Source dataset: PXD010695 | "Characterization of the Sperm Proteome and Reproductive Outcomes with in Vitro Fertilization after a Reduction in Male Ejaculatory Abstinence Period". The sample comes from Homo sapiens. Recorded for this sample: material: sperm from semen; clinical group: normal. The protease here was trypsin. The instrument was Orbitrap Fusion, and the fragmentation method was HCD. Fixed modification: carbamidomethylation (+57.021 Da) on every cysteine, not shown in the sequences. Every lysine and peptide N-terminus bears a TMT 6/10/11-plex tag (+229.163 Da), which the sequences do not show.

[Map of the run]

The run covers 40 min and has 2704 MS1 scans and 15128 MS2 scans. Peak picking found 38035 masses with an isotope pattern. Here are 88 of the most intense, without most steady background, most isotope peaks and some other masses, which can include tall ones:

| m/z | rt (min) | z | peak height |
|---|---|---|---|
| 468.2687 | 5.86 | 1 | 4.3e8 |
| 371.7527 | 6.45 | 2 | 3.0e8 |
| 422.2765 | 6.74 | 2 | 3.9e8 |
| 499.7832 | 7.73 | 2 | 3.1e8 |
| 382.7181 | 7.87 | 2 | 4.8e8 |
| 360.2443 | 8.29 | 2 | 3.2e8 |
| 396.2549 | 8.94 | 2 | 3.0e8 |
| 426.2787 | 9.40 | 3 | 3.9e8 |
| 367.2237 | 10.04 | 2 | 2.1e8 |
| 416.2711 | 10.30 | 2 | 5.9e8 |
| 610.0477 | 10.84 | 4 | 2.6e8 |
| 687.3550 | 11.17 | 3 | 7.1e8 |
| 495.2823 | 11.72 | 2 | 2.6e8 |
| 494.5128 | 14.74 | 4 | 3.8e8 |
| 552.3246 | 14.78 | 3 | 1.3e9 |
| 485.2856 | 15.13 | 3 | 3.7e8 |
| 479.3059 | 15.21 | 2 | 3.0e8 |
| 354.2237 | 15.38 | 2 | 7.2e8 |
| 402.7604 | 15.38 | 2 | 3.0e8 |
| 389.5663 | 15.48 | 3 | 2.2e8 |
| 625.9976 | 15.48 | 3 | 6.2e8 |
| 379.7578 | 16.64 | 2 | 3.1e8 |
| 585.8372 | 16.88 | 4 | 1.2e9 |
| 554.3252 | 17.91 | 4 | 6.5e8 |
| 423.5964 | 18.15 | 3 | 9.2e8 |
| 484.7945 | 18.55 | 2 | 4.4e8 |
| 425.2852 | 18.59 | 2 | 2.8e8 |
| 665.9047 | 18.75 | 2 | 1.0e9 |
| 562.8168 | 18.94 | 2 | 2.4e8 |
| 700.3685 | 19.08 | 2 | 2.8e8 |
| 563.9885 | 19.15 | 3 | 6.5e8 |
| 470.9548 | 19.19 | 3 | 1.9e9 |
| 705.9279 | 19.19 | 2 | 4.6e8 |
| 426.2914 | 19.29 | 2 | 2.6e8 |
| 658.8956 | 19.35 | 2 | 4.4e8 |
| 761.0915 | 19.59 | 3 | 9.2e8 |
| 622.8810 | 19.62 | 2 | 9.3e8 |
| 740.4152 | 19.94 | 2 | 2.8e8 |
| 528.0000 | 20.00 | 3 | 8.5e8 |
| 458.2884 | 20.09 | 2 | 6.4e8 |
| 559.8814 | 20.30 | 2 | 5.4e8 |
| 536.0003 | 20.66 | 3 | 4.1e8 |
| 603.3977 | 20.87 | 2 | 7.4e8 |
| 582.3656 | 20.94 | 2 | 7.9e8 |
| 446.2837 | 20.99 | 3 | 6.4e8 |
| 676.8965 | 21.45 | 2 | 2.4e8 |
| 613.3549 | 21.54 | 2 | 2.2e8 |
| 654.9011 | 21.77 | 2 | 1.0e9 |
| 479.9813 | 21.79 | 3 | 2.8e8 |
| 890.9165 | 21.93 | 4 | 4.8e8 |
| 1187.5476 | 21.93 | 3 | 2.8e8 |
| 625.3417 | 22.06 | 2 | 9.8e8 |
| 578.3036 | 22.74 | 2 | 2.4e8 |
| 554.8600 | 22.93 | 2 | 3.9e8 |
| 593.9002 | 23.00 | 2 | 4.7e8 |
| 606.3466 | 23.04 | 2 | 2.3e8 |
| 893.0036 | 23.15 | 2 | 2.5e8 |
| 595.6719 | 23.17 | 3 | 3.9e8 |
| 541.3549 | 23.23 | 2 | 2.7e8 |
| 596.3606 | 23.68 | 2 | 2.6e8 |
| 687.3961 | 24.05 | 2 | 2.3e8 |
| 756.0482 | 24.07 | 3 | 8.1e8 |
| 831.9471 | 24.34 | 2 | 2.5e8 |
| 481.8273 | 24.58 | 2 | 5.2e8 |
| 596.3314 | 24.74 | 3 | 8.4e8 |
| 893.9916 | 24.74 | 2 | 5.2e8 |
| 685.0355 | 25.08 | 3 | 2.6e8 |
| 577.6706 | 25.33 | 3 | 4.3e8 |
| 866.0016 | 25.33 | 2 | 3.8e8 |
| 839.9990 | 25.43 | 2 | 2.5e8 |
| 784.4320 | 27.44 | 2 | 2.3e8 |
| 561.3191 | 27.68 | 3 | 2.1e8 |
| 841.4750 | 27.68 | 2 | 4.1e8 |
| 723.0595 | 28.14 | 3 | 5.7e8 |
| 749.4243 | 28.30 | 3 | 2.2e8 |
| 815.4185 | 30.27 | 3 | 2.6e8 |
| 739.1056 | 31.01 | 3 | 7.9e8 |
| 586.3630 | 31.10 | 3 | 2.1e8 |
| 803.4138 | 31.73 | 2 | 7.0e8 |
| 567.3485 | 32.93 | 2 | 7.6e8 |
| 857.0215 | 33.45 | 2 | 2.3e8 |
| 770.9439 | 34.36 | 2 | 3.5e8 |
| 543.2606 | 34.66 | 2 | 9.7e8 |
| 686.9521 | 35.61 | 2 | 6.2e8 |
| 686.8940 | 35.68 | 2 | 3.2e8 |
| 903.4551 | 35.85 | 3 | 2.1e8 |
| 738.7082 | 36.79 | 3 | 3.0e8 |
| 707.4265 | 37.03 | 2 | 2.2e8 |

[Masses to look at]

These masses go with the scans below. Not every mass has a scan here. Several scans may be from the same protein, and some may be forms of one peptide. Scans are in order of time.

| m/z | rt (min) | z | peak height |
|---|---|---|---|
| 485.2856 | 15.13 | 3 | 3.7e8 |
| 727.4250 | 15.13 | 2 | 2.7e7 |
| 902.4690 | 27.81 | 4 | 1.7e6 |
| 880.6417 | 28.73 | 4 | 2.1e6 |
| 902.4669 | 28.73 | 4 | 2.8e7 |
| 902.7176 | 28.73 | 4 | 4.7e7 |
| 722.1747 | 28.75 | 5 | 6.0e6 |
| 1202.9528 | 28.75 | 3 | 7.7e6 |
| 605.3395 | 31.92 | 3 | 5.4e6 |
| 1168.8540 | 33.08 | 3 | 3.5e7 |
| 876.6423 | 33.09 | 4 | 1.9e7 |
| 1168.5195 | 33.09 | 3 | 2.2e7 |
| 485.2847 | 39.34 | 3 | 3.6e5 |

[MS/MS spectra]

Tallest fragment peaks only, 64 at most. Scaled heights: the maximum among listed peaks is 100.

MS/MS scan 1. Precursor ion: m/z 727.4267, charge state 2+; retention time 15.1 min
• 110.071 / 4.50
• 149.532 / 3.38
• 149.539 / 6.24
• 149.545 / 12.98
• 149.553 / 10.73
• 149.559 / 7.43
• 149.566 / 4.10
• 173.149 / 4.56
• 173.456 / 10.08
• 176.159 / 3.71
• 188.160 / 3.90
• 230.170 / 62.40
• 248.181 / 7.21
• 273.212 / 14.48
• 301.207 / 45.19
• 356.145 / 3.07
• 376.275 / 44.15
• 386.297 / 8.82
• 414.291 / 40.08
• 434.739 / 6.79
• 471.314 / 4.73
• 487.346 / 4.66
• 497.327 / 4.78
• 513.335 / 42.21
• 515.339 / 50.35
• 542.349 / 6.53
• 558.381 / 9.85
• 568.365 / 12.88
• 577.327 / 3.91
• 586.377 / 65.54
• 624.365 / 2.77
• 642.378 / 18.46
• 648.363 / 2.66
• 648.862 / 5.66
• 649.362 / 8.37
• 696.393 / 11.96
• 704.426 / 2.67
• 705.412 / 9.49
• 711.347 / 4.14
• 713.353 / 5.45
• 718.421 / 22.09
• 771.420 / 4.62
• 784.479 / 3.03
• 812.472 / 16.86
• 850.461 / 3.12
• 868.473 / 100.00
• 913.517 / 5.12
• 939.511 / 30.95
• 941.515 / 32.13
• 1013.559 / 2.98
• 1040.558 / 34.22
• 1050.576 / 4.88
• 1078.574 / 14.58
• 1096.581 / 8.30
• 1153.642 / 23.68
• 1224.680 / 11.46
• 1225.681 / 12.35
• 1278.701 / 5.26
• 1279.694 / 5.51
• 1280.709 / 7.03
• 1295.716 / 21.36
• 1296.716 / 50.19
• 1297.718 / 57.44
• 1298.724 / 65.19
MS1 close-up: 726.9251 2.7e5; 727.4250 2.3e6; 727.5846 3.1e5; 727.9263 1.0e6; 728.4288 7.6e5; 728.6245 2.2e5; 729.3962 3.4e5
Ions assigned:
ion	m/z
y1	376.275
y2	513.335
y3	642.378
y4	771.420
y5	868.473
y5^2	434.739
y6	939.511
y7	1040.558
y8	1153.642
y8^2	577.327
b1	301.207
b2	414.291
b3	515.339
b4	586.377
b6	812.472
b7	941.515
b8	1078.574
y3-H2O	624.365
y5-H2O	850.461
b3-H2O	497.327
b4-H2O	568.365
a1	273.212
a2	386.297
a3	487.346
a4	558.381
a6	784.479
a7	913.517
a8	1050.576
parent-H2O^2	718.421
int(PEE)	356.145
Imm-H	110.071
intact tag	230.170
Top hit: ALTAPEEHK - 0.99
Source protein: Leucine-rich repeat-containing protein 37A2 (LRRC37A2, A6NM11) (or a close relative)

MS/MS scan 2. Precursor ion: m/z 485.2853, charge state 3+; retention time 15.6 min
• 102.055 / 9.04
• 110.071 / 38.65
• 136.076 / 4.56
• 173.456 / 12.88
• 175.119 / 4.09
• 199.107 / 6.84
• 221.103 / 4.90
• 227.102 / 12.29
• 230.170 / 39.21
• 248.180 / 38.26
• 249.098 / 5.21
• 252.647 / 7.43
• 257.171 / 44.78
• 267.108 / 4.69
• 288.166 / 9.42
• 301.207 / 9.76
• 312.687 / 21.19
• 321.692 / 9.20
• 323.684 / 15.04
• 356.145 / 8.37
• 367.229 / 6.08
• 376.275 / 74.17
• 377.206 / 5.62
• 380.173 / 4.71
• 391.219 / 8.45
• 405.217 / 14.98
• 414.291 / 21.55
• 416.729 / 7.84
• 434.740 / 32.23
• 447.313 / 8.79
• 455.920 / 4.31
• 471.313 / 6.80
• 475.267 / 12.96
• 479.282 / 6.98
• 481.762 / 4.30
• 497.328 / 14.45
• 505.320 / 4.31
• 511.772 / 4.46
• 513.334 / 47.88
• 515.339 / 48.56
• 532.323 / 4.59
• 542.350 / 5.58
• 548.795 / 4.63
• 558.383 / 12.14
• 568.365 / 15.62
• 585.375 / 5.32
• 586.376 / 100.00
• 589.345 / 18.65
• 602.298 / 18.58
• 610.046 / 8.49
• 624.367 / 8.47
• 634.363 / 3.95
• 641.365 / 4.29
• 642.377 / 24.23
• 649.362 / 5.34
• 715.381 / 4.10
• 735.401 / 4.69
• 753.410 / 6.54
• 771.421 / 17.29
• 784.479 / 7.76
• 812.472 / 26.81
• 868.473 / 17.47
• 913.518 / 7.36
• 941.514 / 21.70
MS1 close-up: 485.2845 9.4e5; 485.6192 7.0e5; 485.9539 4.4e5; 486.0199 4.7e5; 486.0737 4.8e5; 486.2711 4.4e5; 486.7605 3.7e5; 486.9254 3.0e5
The same neutral mass as scan 1, at another charge. Shared peaks include scan 1's b6, b7, y1, y2, y3, y4, y5 and y5^2.
Ions assigned:
ion	m/z
y1	376.275
y2	513.334
y2^2	257.171
y3	642.377
y3^2	321.692
y4	771.421
y5	868.473
y5^2	434.740
b1	301.207
b2	414.291
b3	515.339
b4	586.376
b6	812.472
b7	941.514
y3-H2O	624.367
y3-H2O^2	312.687
y4-H2O	753.410
y4-H2O^2	377.206
y7-H2O^2	511.772
b3-H2O	497.328
b4-H2O	568.365
a4	558.383
a6	784.479
a7	913.518
parent-H2O^3	479.282
int(PE-CO)	199.107
int(PE)	227.102
int(EH-H2O)	249.098
int(EH)	267.108
int(PEE)	356.145
Imm-E	102.055
Imm-H	110.071
intact tag	230.170
Top hit: ALTAPEEHK - 0.99
Source protein: Leucine-rich repeat-containing protein 37A2 (LRRC37A2, A6NM11) (or a close relative)

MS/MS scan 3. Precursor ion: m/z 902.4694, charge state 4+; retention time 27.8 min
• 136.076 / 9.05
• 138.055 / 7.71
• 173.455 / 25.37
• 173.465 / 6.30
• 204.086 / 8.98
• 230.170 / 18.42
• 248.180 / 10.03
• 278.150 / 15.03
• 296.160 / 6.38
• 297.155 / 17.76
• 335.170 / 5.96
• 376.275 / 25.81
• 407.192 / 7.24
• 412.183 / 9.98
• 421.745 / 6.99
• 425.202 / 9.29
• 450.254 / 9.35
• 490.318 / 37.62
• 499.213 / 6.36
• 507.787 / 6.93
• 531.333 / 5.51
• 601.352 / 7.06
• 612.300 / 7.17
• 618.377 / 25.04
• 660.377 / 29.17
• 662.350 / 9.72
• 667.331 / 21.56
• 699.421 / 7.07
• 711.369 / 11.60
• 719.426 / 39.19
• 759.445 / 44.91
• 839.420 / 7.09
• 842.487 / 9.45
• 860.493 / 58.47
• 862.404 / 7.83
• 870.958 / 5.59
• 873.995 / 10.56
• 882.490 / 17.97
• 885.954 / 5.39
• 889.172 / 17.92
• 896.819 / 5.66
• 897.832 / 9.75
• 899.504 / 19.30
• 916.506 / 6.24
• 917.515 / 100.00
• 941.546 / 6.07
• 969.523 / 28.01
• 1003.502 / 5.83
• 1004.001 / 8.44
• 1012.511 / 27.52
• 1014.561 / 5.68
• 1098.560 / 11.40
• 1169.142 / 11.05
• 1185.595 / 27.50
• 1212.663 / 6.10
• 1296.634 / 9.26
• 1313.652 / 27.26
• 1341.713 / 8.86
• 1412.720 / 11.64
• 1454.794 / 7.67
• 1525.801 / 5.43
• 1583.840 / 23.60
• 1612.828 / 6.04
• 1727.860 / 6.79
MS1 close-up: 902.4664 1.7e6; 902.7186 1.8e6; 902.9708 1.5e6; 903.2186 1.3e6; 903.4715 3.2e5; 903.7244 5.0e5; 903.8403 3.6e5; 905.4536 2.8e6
Ions assigned:
ion	m/z
y1	376.275
y2	490.318
y3	618.377
y4	719.426
y5	882.490
y6	969.523
y7	1098.560
y8	1185.595
y9	1313.652
y10	1412.720
y11	1525.801
y12	1612.828
y13	1727.860
y16^2	1012.511
b3	531.333
b4	660.377
b5	759.445
b6	860.493
b7	917.515
b8	1014.561
b10	1212.663
b11	1341.713
b12	1454.794
b13	1583.840
y3-NH3	601.352
y9-NH3	1296.634
y16-H2O^2	1003.502
y16-NH3^2	1004.001
b6-H2O	842.487
b7-H2O	899.504
int(PPT-H2O)	278.150
int(PPT)	296.160
int(PAQ)	297.155
int(PAQD)	412.183
int(PPTE)	425.202
int(PAQDS)	499.213
int(PAQDSL)	612.300
int(PPTELE)	667.331
Imm-Y	136.076
intact tag	230.170
Top hit: SLTEVTGPPTELEPAQDSLVQSESYTQNK - 0.99
Source protein: Leucine-rich repeat-containing protein 37A2 (LRRC37A2, A6NM11) (or a close relative)

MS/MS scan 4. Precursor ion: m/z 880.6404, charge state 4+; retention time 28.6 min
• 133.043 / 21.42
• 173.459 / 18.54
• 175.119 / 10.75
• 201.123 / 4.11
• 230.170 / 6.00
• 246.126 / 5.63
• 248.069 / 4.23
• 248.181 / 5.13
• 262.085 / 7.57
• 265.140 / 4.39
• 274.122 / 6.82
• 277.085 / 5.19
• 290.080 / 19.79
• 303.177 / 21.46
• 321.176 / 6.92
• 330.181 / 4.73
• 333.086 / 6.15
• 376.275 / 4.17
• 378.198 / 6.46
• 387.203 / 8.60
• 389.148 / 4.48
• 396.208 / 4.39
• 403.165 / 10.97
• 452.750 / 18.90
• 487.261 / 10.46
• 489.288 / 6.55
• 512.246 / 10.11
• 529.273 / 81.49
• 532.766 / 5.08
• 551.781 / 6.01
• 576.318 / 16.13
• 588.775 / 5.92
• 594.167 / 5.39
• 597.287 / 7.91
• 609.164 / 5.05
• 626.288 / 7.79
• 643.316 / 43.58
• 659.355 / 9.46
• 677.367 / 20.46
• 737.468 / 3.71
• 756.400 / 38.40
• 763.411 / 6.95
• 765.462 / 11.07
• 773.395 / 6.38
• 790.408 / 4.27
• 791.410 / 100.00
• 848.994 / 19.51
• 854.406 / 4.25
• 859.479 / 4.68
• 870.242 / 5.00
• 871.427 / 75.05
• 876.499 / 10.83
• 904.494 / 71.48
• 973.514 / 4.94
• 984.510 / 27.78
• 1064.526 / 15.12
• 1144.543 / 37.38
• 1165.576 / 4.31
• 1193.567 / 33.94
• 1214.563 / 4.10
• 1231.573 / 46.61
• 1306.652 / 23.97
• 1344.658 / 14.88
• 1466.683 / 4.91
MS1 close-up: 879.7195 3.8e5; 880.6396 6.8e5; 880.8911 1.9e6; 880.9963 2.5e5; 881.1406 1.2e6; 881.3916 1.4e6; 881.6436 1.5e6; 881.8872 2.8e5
Ions assigned:
ion	m/z
y1	175.119
y2	303.177
y4	529.273
y4^2	265.140
y5	643.316
y6	756.400
y7	871.427
y8	984.510
y9	1144.543
y10	1231.573
y11	1344.658
b3	489.288
b4	576.318
b5	677.367
b6	791.410
b7	904.494
b8	1064.526
b9	1193.567
b10	1306.652
b11	1466.683
y4-NH3	512.246
y5-NH3	626.288
y7-NH3	854.406
b5-H2O	659.355
b6-H2O	773.395
a6	763.411
a7	876.499
a9	1165.576
int(LS)	201.123
int(IC-CO)	246.126
int(SC)	248.069
int(CT)	262.085
int(IC)	274.122
int(EM[Oxidation])	277.085
int(CE)	290.080
int(CGD)	333.086
int(CID)	389.148
int(ICE)	403.165
Imm-C(cam)	133.043
intact tag	230.170
Top hit: ASTSTNICELCTCGDEM[Oxidation]LSCIDLNPEQR - 0.99
Source protein: Leucine-rich repeat-containing protein 37A2 (LRRC37A2, A6NM11) (or a close relative)

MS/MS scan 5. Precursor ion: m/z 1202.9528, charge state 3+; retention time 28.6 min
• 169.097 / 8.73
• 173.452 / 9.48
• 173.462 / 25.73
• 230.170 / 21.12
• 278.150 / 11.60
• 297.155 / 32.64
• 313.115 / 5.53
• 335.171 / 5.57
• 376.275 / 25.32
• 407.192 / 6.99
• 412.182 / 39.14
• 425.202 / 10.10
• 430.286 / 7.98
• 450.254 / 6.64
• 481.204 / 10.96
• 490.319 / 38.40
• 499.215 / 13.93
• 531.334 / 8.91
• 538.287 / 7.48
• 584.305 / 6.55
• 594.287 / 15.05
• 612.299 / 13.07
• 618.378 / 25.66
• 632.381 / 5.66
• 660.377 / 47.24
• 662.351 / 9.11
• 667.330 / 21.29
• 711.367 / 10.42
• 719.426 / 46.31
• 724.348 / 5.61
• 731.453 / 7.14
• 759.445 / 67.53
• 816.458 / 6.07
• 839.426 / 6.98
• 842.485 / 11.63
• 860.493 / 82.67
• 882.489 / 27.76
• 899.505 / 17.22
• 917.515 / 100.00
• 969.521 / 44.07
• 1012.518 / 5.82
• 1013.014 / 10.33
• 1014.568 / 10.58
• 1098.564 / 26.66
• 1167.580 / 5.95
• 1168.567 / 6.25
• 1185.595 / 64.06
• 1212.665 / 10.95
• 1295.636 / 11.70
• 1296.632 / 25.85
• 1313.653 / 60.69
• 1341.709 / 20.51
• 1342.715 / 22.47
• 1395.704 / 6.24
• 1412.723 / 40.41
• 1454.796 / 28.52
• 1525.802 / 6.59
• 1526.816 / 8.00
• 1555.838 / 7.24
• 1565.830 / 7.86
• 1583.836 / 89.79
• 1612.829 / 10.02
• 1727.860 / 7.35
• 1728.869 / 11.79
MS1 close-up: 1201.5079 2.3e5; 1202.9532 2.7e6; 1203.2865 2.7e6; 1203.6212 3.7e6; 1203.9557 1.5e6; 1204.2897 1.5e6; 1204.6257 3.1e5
Same neutral mass as scan 3, at another charge. Recurring here: that scan's y7, y8, y9, y10, y11, y12, y13 and y16^2.
Ions assigned:
ion	m/z
y1	376.275
y2	490.319
y3	618.378
y4	719.426
y5	882.489
y6	969.521
y7	1098.564
y8	1185.595
y9	1313.653
y10	1412.723
y11	1525.802
y12	1612.829
y13	1727.860
y16^2	1012.518
b2	430.286
b3	531.334
b4	660.377
b5	759.445
b6	860.493
b7	917.515
b8	1014.568
b10	1212.665
b11	1341.709
b12	1454.796
b13	1583.836
y8-H2O	1167.580
y8-NH3	1168.567
y9-H2O	1295.636
y9-NH3	1296.632
y10-NH3	1395.704
b6-H2O	842.485
b7-H2O	899.505
b13-H2O	1565.830
a4	632.381
a5	731.453
a13	1555.838
int(PA)	169.097
int(PAQ)	297.155
int(PAQD)	412.182
int(PPTE)	425.202
int(PAQDS)	499.215
int(PPTEL)	538.287
int(PAQDSL)	612.299
int(PPTELE)	667.330
intact tag	230.170
y16^2 M+1	1013.014
b11 M+1	1342.715
y11 M+1	1526.816
y13 M+1	1728.869
Top hit: SLTEVTGPPTELEPAQDSLVQSESYTQNK - 0.99
Source protein: Leucine-rich repeat-containing protein 37A2 (LRRC37A2, A6NM11) (or a close relative)

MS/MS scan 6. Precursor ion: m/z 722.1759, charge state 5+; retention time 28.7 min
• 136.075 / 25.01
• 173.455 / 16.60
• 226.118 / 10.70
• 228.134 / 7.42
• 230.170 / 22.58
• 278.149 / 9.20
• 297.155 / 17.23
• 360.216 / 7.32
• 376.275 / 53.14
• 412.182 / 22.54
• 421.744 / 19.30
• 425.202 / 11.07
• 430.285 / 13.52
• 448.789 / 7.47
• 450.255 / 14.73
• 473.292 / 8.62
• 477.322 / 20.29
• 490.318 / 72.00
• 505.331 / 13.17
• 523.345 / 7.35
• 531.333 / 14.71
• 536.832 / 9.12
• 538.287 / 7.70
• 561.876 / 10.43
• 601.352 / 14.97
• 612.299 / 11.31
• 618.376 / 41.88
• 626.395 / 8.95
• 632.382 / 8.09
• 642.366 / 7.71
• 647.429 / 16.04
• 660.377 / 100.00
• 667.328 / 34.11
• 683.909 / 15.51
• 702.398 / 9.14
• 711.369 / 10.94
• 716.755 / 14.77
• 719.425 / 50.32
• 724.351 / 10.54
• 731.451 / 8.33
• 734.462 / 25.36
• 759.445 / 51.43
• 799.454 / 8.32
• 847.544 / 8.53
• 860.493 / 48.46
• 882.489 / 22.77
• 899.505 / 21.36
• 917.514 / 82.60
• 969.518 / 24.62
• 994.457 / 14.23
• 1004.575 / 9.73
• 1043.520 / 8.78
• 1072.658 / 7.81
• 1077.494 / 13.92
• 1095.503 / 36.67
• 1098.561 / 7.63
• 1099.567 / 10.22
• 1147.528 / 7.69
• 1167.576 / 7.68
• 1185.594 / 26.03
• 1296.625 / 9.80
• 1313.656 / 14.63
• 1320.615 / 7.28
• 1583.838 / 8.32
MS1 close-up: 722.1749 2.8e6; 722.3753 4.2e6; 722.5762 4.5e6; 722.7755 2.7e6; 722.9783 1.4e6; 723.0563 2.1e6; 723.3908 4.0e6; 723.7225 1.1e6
The same neutral mass as scan 3, in a different charge state. Recurring here: scan 3's y2, y3, y4, y5, y6, y7, y8 and y9.
Ions assigned:
ion	m/z
y1	376.275
y2	490.318
y3	618.376
y4	719.425
y4^2	360.216
y5	882.489
y6	969.518
y7	1098.561
y8	1185.594
y9	1313.656
b2	430.285
b3	531.333
b4	660.377
b5	759.445
b6	860.493
b7	917.514
b13	1583.838
y2-NH3	473.292
y3-NH3	601.352
y4-NH3	702.398
y8-H2O	1167.576
y9-NH3	1296.625
b4-H2O	642.366
b7-H2O	899.505
a4	632.382
a5	731.451
int(VQ)	228.134
int(PAQ)	297.155
int(PAQD)	412.182
int(PPTE)	425.202
int(PPTEL)	538.287
int(PAQDSL)	612.299
int(PPTELE)	667.328
Imm-Y	136.075
intact tag	230.170
y7 M+1	1099.567
Top hit: SLTEVTGPPTELEPAQDSLVQSESYTQNK - 0.99
Source protein: Leucine-rich repeat-containing protein 37A2 (LRRC37A2, A6NM11) (or a close relative)
Likely co-fragmented peptide: LYEDDETPGALSGLTK [z=3] - y2 477.322, y4 647.429, y5 734.462, y6 847.544, b6 994.457, y9 1072.658, b7 1095.503, b10 1320.615

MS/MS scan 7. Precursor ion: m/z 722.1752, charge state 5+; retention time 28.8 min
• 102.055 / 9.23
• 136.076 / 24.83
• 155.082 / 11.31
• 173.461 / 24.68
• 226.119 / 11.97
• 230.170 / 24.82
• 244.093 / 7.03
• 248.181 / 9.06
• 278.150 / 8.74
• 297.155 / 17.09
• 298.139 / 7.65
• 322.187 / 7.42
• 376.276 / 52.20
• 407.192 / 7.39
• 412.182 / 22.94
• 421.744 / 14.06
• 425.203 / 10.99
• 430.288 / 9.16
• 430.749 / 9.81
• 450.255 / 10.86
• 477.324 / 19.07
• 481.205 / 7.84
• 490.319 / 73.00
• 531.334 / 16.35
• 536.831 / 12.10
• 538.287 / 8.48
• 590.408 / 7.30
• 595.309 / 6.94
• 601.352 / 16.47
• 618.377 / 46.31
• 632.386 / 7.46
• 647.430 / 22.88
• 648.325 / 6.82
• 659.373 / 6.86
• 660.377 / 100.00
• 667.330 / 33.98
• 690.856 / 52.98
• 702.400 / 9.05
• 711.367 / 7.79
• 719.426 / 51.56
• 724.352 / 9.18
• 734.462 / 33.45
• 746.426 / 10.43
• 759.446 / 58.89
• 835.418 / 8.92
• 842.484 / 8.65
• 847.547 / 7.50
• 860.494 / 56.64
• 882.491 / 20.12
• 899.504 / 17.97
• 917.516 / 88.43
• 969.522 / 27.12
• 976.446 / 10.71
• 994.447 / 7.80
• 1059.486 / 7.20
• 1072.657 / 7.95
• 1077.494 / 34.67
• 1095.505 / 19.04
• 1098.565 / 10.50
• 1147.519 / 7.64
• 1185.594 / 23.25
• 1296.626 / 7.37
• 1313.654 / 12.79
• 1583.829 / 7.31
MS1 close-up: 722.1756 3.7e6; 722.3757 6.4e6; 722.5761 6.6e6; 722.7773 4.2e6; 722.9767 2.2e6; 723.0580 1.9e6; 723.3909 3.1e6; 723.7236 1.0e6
Same neutral mass as scan 5, in a different charge state and at about the same time. Recurring here: scan 5's y2, y3, y4, y5, y6, y7, y8 and y9.
Ions assigned:
ion	m/z
y1	376.276
y2	490.319
y3	618.377
y4	719.426
y5	882.491
y6	969.522
y7	1098.565
y8	1185.594
y9	1313.654
b2	430.288
b3	531.334
b4	660.377
b5	759.446
b6	860.494
b7	917.516
b13	1583.829
y3-NH3	601.352
y4-NH3	702.400
y9-NH3	1296.626
y9-H2O^2	648.325
b6-H2O	842.484
b7-H2O	899.504
a4	632.386
int(GP)	155.082
int(QD)	244.093
int(PAQ)	297.155
int(EPA)	298.139
int(PAQD)	412.182
int(PPTE)	425.203
int(PPTEL)	538.287
int(PPTELE)	667.330
Imm-E	102.055
Imm-Y	136.076
intact tag	230.170
Top hit: SLTEVTGPPTELEPAQDSLVQSESYTQNK - 0.99
Source protein: Leucine-rich repeat-containing protein 37A2 (LRRC37A2, A6NM11) (or a close relative)
Likely co-fragmented peptide: LYEDDETPGALSGLTK [z=3] - y2 477.324, y3 590.408, y4 647.430, y5 734.462, y6 847.547, y9 1072.657, b7 1095.505

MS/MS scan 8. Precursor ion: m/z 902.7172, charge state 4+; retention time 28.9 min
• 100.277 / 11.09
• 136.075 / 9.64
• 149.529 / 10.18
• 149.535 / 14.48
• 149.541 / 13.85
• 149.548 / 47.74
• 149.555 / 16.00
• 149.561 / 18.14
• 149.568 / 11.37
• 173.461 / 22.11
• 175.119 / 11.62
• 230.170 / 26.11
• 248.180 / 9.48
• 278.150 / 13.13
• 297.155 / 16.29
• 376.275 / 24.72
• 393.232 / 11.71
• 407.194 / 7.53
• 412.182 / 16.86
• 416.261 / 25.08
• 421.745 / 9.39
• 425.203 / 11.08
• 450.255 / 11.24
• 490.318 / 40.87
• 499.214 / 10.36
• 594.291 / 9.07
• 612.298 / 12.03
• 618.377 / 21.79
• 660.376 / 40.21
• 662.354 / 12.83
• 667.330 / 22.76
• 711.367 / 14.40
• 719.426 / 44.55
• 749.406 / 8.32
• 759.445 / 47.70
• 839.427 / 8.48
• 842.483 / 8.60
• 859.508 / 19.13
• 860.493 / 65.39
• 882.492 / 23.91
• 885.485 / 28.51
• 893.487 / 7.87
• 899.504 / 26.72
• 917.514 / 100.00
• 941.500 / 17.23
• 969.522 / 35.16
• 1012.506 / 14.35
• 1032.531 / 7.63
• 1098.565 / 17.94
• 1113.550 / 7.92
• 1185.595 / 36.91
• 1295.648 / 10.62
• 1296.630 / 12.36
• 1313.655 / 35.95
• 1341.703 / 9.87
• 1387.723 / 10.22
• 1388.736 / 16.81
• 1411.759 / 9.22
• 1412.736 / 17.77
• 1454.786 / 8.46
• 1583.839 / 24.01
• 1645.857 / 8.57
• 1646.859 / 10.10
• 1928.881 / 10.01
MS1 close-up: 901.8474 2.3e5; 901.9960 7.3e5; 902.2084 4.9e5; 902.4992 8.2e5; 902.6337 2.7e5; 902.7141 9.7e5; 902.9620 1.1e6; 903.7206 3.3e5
Ions assigned:
ion	m/z
y1	376.275
y2	490.318
y3	618.377
y4	719.426
y5	882.492
y6	969.522
y7	1098.565
y8	1185.595
y9	1313.655
y16^2	1012.506
b4	660.376
b5	759.445
b6	860.493
b7	917.514
b11	1341.703
b12	1454.786
b13	1583.839
y9-H2O	1295.648
y9-NH3	1296.630
b6-H2O	842.483
b7-H2O	899.504
int(PAQ)	297.155
int(PAQD)	412.182
int(PPTE)	425.203
int(PAQDS)	499.214
int(PAQDSL)	612.298
int(PPTELE)	667.330
Imm-Y	136.075
intact tag	230.170
Top hit: SLTEVTGPPTELEPAQDSLVQSESYTQNK picked at isotope +1 - 0.99
Source protein: Leucine-rich repeat-containing protein 37A2 (LRRC37A2, A6NM11) (or a close relative)

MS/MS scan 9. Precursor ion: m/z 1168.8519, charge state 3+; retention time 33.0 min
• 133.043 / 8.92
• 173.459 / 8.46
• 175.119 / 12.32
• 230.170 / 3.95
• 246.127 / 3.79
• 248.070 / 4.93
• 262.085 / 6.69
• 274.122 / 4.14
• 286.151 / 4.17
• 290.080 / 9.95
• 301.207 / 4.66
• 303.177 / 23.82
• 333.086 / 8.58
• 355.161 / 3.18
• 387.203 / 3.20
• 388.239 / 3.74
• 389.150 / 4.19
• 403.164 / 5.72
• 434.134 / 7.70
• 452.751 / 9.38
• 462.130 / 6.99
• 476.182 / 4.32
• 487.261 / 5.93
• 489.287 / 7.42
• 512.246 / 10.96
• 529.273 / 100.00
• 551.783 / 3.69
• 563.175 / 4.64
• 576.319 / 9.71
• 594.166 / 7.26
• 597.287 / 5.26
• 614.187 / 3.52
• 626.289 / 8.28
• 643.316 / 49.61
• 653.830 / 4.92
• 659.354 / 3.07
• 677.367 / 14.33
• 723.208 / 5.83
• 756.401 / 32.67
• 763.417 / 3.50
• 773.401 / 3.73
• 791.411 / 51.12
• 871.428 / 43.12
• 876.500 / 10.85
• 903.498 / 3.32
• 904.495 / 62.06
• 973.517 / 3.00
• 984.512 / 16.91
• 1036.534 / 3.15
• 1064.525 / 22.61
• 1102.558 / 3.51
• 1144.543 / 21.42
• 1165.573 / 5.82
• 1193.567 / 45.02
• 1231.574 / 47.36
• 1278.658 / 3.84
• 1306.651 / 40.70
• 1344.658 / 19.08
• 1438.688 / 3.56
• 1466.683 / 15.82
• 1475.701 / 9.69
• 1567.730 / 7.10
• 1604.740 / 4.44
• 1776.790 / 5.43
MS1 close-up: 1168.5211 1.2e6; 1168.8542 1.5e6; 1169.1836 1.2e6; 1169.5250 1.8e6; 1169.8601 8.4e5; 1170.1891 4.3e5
Ions assigned:
ion	m/z
y1	175.119
y2	303.177
y4	529.273
y5	643.316
y6	756.401
y7	871.428
y8	984.512
y9	1144.543
y10	1231.574
y11	1344.658
y12	1475.701
y13	1604.740
y15	1776.790
b1	301.207
b2	388.239
b3	489.287
b4	576.319
b5	677.367
b6	791.411
b7	904.495
b8	1064.525
b9	1193.567
b10	1306.651
b11	1466.683
b12	1567.730
y2-NH3	286.151
y4-NH3	512.246
y5-NH3	626.289
b5-H2O	659.354
b6-H2O	773.401
a6	763.417
a7	876.500
a8	1036.534
a9	1165.573
a10	1278.658
a11	1438.688
int(IC-CO)	246.127
int(SC)	248.070
int(CT)	262.085
int(IC)	274.122
int(CE)	290.080
int(CGD)	333.086
int(PEQ)	355.161
int(CID)	389.150
int(ICE)	403.164
int(TCGD)	434.134
int(CGDE)	462.130
int(SCID)	476.182
Imm-C(cam)	133.043
intact tag	230.170
Top hit: ASTSTNICELCTCGDEMLSCIDLNPEQR picked at isotope +1 - 0.99
Source protein: Leucine-rich repeat-containing protein 37A2 (LRRC37A2, A6NM11) (or a close relative)

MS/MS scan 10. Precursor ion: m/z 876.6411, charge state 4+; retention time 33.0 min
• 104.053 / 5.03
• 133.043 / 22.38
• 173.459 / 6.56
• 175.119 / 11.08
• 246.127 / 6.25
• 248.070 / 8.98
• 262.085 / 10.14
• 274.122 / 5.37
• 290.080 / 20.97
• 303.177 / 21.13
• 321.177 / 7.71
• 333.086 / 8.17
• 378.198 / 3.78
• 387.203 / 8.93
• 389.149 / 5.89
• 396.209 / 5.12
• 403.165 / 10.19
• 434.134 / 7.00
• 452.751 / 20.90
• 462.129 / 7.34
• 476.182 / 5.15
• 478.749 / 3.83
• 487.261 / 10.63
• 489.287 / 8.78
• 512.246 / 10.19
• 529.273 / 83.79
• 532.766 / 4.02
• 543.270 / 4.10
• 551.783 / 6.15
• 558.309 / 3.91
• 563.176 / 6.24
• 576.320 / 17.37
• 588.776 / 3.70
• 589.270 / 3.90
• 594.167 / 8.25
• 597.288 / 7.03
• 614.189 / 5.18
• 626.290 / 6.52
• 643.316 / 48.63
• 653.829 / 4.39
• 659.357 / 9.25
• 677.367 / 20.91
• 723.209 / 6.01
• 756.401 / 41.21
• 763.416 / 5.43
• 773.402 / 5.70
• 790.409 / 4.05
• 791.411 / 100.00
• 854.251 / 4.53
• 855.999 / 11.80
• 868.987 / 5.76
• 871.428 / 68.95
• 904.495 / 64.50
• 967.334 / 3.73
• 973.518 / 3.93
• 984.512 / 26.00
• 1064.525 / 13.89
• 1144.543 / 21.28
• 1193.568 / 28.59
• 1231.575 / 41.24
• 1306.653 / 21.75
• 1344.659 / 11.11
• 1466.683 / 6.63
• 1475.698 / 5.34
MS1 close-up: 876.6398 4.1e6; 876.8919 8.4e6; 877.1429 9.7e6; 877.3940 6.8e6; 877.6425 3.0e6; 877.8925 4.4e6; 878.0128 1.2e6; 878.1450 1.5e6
Relative to scan 4, this peptide measures about 16.00 Da lighter. The peaks in common include that scan's y4, y5, y6, y7, y8, y9, y10 and y11.
Ions assigned:
ion	m/z
y1	175.119
y2	303.177
y4	529.273
y5	643.316
y6	756.401
y7	871.428
y8	984.512
y9	1144.543
y10	1231.575
y11	1344.659
y12	1475.698
b3	489.287
b4	576.320
b5	677.367
b6	791.411
b7	904.495
b8	1064.525
b9	1193.568
b10	1306.653
b11	1466.683
y4-NH3	512.246
y5-NH3	626.290
b4-H2O	558.309
b5-H2O	659.357
b6-H2O	773.402
a6	763.416
int(IC-CO)	246.127
int(SC)	248.070
int(CT)	262.085
int(IC)	274.122
int(CE)	290.080
int(CGD)	333.086
int(CID)	389.149
int(ICE)	403.165
int(TCGD)	434.134
int(CGDE)	462.129
int(SCID)	476.182
Imm-M	104.053
Imm-C(cam)	133.043
Top hit: ASTSTNICELCTCGDEMLSCIDLNPEQR - 0.99
Source protein: Leucine-rich repeat-containing protein 37A2 (LRRC37A2, A6NM11) (or a close relative)

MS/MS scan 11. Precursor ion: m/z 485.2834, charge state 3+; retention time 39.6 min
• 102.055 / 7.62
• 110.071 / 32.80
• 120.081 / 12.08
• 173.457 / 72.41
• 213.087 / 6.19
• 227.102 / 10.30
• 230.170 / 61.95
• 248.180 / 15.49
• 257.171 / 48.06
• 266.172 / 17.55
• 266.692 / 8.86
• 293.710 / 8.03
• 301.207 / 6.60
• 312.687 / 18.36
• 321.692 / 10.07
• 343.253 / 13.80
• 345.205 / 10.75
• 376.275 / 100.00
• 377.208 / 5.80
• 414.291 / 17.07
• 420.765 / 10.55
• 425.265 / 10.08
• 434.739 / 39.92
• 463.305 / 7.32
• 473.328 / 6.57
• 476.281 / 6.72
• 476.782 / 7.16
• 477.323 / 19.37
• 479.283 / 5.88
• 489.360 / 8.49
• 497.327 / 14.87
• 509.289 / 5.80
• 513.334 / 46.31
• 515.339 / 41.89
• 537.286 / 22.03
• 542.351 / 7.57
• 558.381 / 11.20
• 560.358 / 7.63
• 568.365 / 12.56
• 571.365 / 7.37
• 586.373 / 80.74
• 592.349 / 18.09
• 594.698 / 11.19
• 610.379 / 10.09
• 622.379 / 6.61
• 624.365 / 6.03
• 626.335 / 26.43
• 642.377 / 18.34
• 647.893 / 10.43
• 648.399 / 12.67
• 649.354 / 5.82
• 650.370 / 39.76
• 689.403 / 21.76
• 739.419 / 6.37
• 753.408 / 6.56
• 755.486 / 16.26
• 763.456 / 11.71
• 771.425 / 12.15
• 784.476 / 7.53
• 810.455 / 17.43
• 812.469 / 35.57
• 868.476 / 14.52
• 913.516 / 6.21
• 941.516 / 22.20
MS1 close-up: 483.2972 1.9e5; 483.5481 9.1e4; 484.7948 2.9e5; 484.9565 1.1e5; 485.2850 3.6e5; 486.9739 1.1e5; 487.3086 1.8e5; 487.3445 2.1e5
Same precursor as scan 2, but 24 min later. The peaks in common include scan 2's y1, y2, y2^2, y3, y3^2, y4, y5 and y5^2.
Ions assigned:
ion	m/z
y1	376.275
y2	513.334
y2^2	257.171
y3	642.377
y3^2	321.692
y4	771.425
y5	868.476
y5^2	434.739
b1	301.207
b2	414.291
b3	515.339
b4	586.373
b6	812.469
b7	941.516
y3-H2O	624.365
y3-H2O^2	312.687
y4-H2O	753.408
y4-H2O^2	377.208
b3-H2O	497.327
b4-H2O	568.365
a4	558.381
a6	784.476
a7	913.516
parent-H2O^3	479.283
int(PE)	227.102
Imm-E	102.055
Imm-H	110.071
intact tag	230.170
Top hit: ALTAPEEHK - 0.99
Source protein: Leucine-rich repeat-containing protein 37A2 (LRRC37A2, A6NM11) (or a close relative)

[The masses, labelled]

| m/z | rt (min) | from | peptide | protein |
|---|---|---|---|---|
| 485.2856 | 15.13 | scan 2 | ALTAPEEHK | LRRC37A2 (or a close relative) |
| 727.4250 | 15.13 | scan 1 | ALTAPEEHK | LRRC37A2 (or a close relative) |
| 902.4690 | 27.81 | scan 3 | SLTEVTGPPTELEPAQDSLVQSESYTQNK | LRRC37A2 (or a close relative) |
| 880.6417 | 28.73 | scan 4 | ASTSTNICELCTCGDEM[Oxidation]LSCIDLNPEQR | LRRC37A2 (or a close relative) |
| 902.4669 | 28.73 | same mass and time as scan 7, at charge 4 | SLTEVTGPPTELEPAQDSLVQSESYTQNK | LRRC37A2 (or a close relative) |
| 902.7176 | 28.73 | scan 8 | SLTEVTGPPTELEPAQDSLVQSESYTQNK picked at isotope +1 | LRRC37A2 (or a close relative) |
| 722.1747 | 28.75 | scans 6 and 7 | SLTEVTGPPTELEPAQDSLVQSESYTQNK | LRRC37A2 (or a close relative) |
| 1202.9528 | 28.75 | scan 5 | SLTEVTGPPTELEPAQDSLVQSESYTQNK | LRRC37A2 (or a close relative) |
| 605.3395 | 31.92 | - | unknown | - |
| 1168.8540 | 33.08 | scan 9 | ASTSTNICELCTCGDEMLSCIDLNPEQR picked at isotope +1 | LRRC37A2 (or a close relative) |
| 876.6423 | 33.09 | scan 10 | ASTSTNICELCTCGDEMLSCIDLNPEQR | LRRC37A2 (or a close relative) |
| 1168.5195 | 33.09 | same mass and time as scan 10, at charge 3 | ASTSTNICELCTCGDEMLSCIDLNPEQR | LRRC37A2 (or a close relative) |
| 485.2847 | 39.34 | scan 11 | ALTAPEEHK | LRRC37A2 (or a close relative) |

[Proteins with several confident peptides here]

- Scans 1, 2, 3, 4, 5, 6, 7, 8, 9, 10 and 11: 3 peptides of Leucine-rich repeat-containing protein 37A2 (LRRC37A2, A6NM11). These scans cover residues 786-851 of its 1700 residues. Each could also come from a close relative.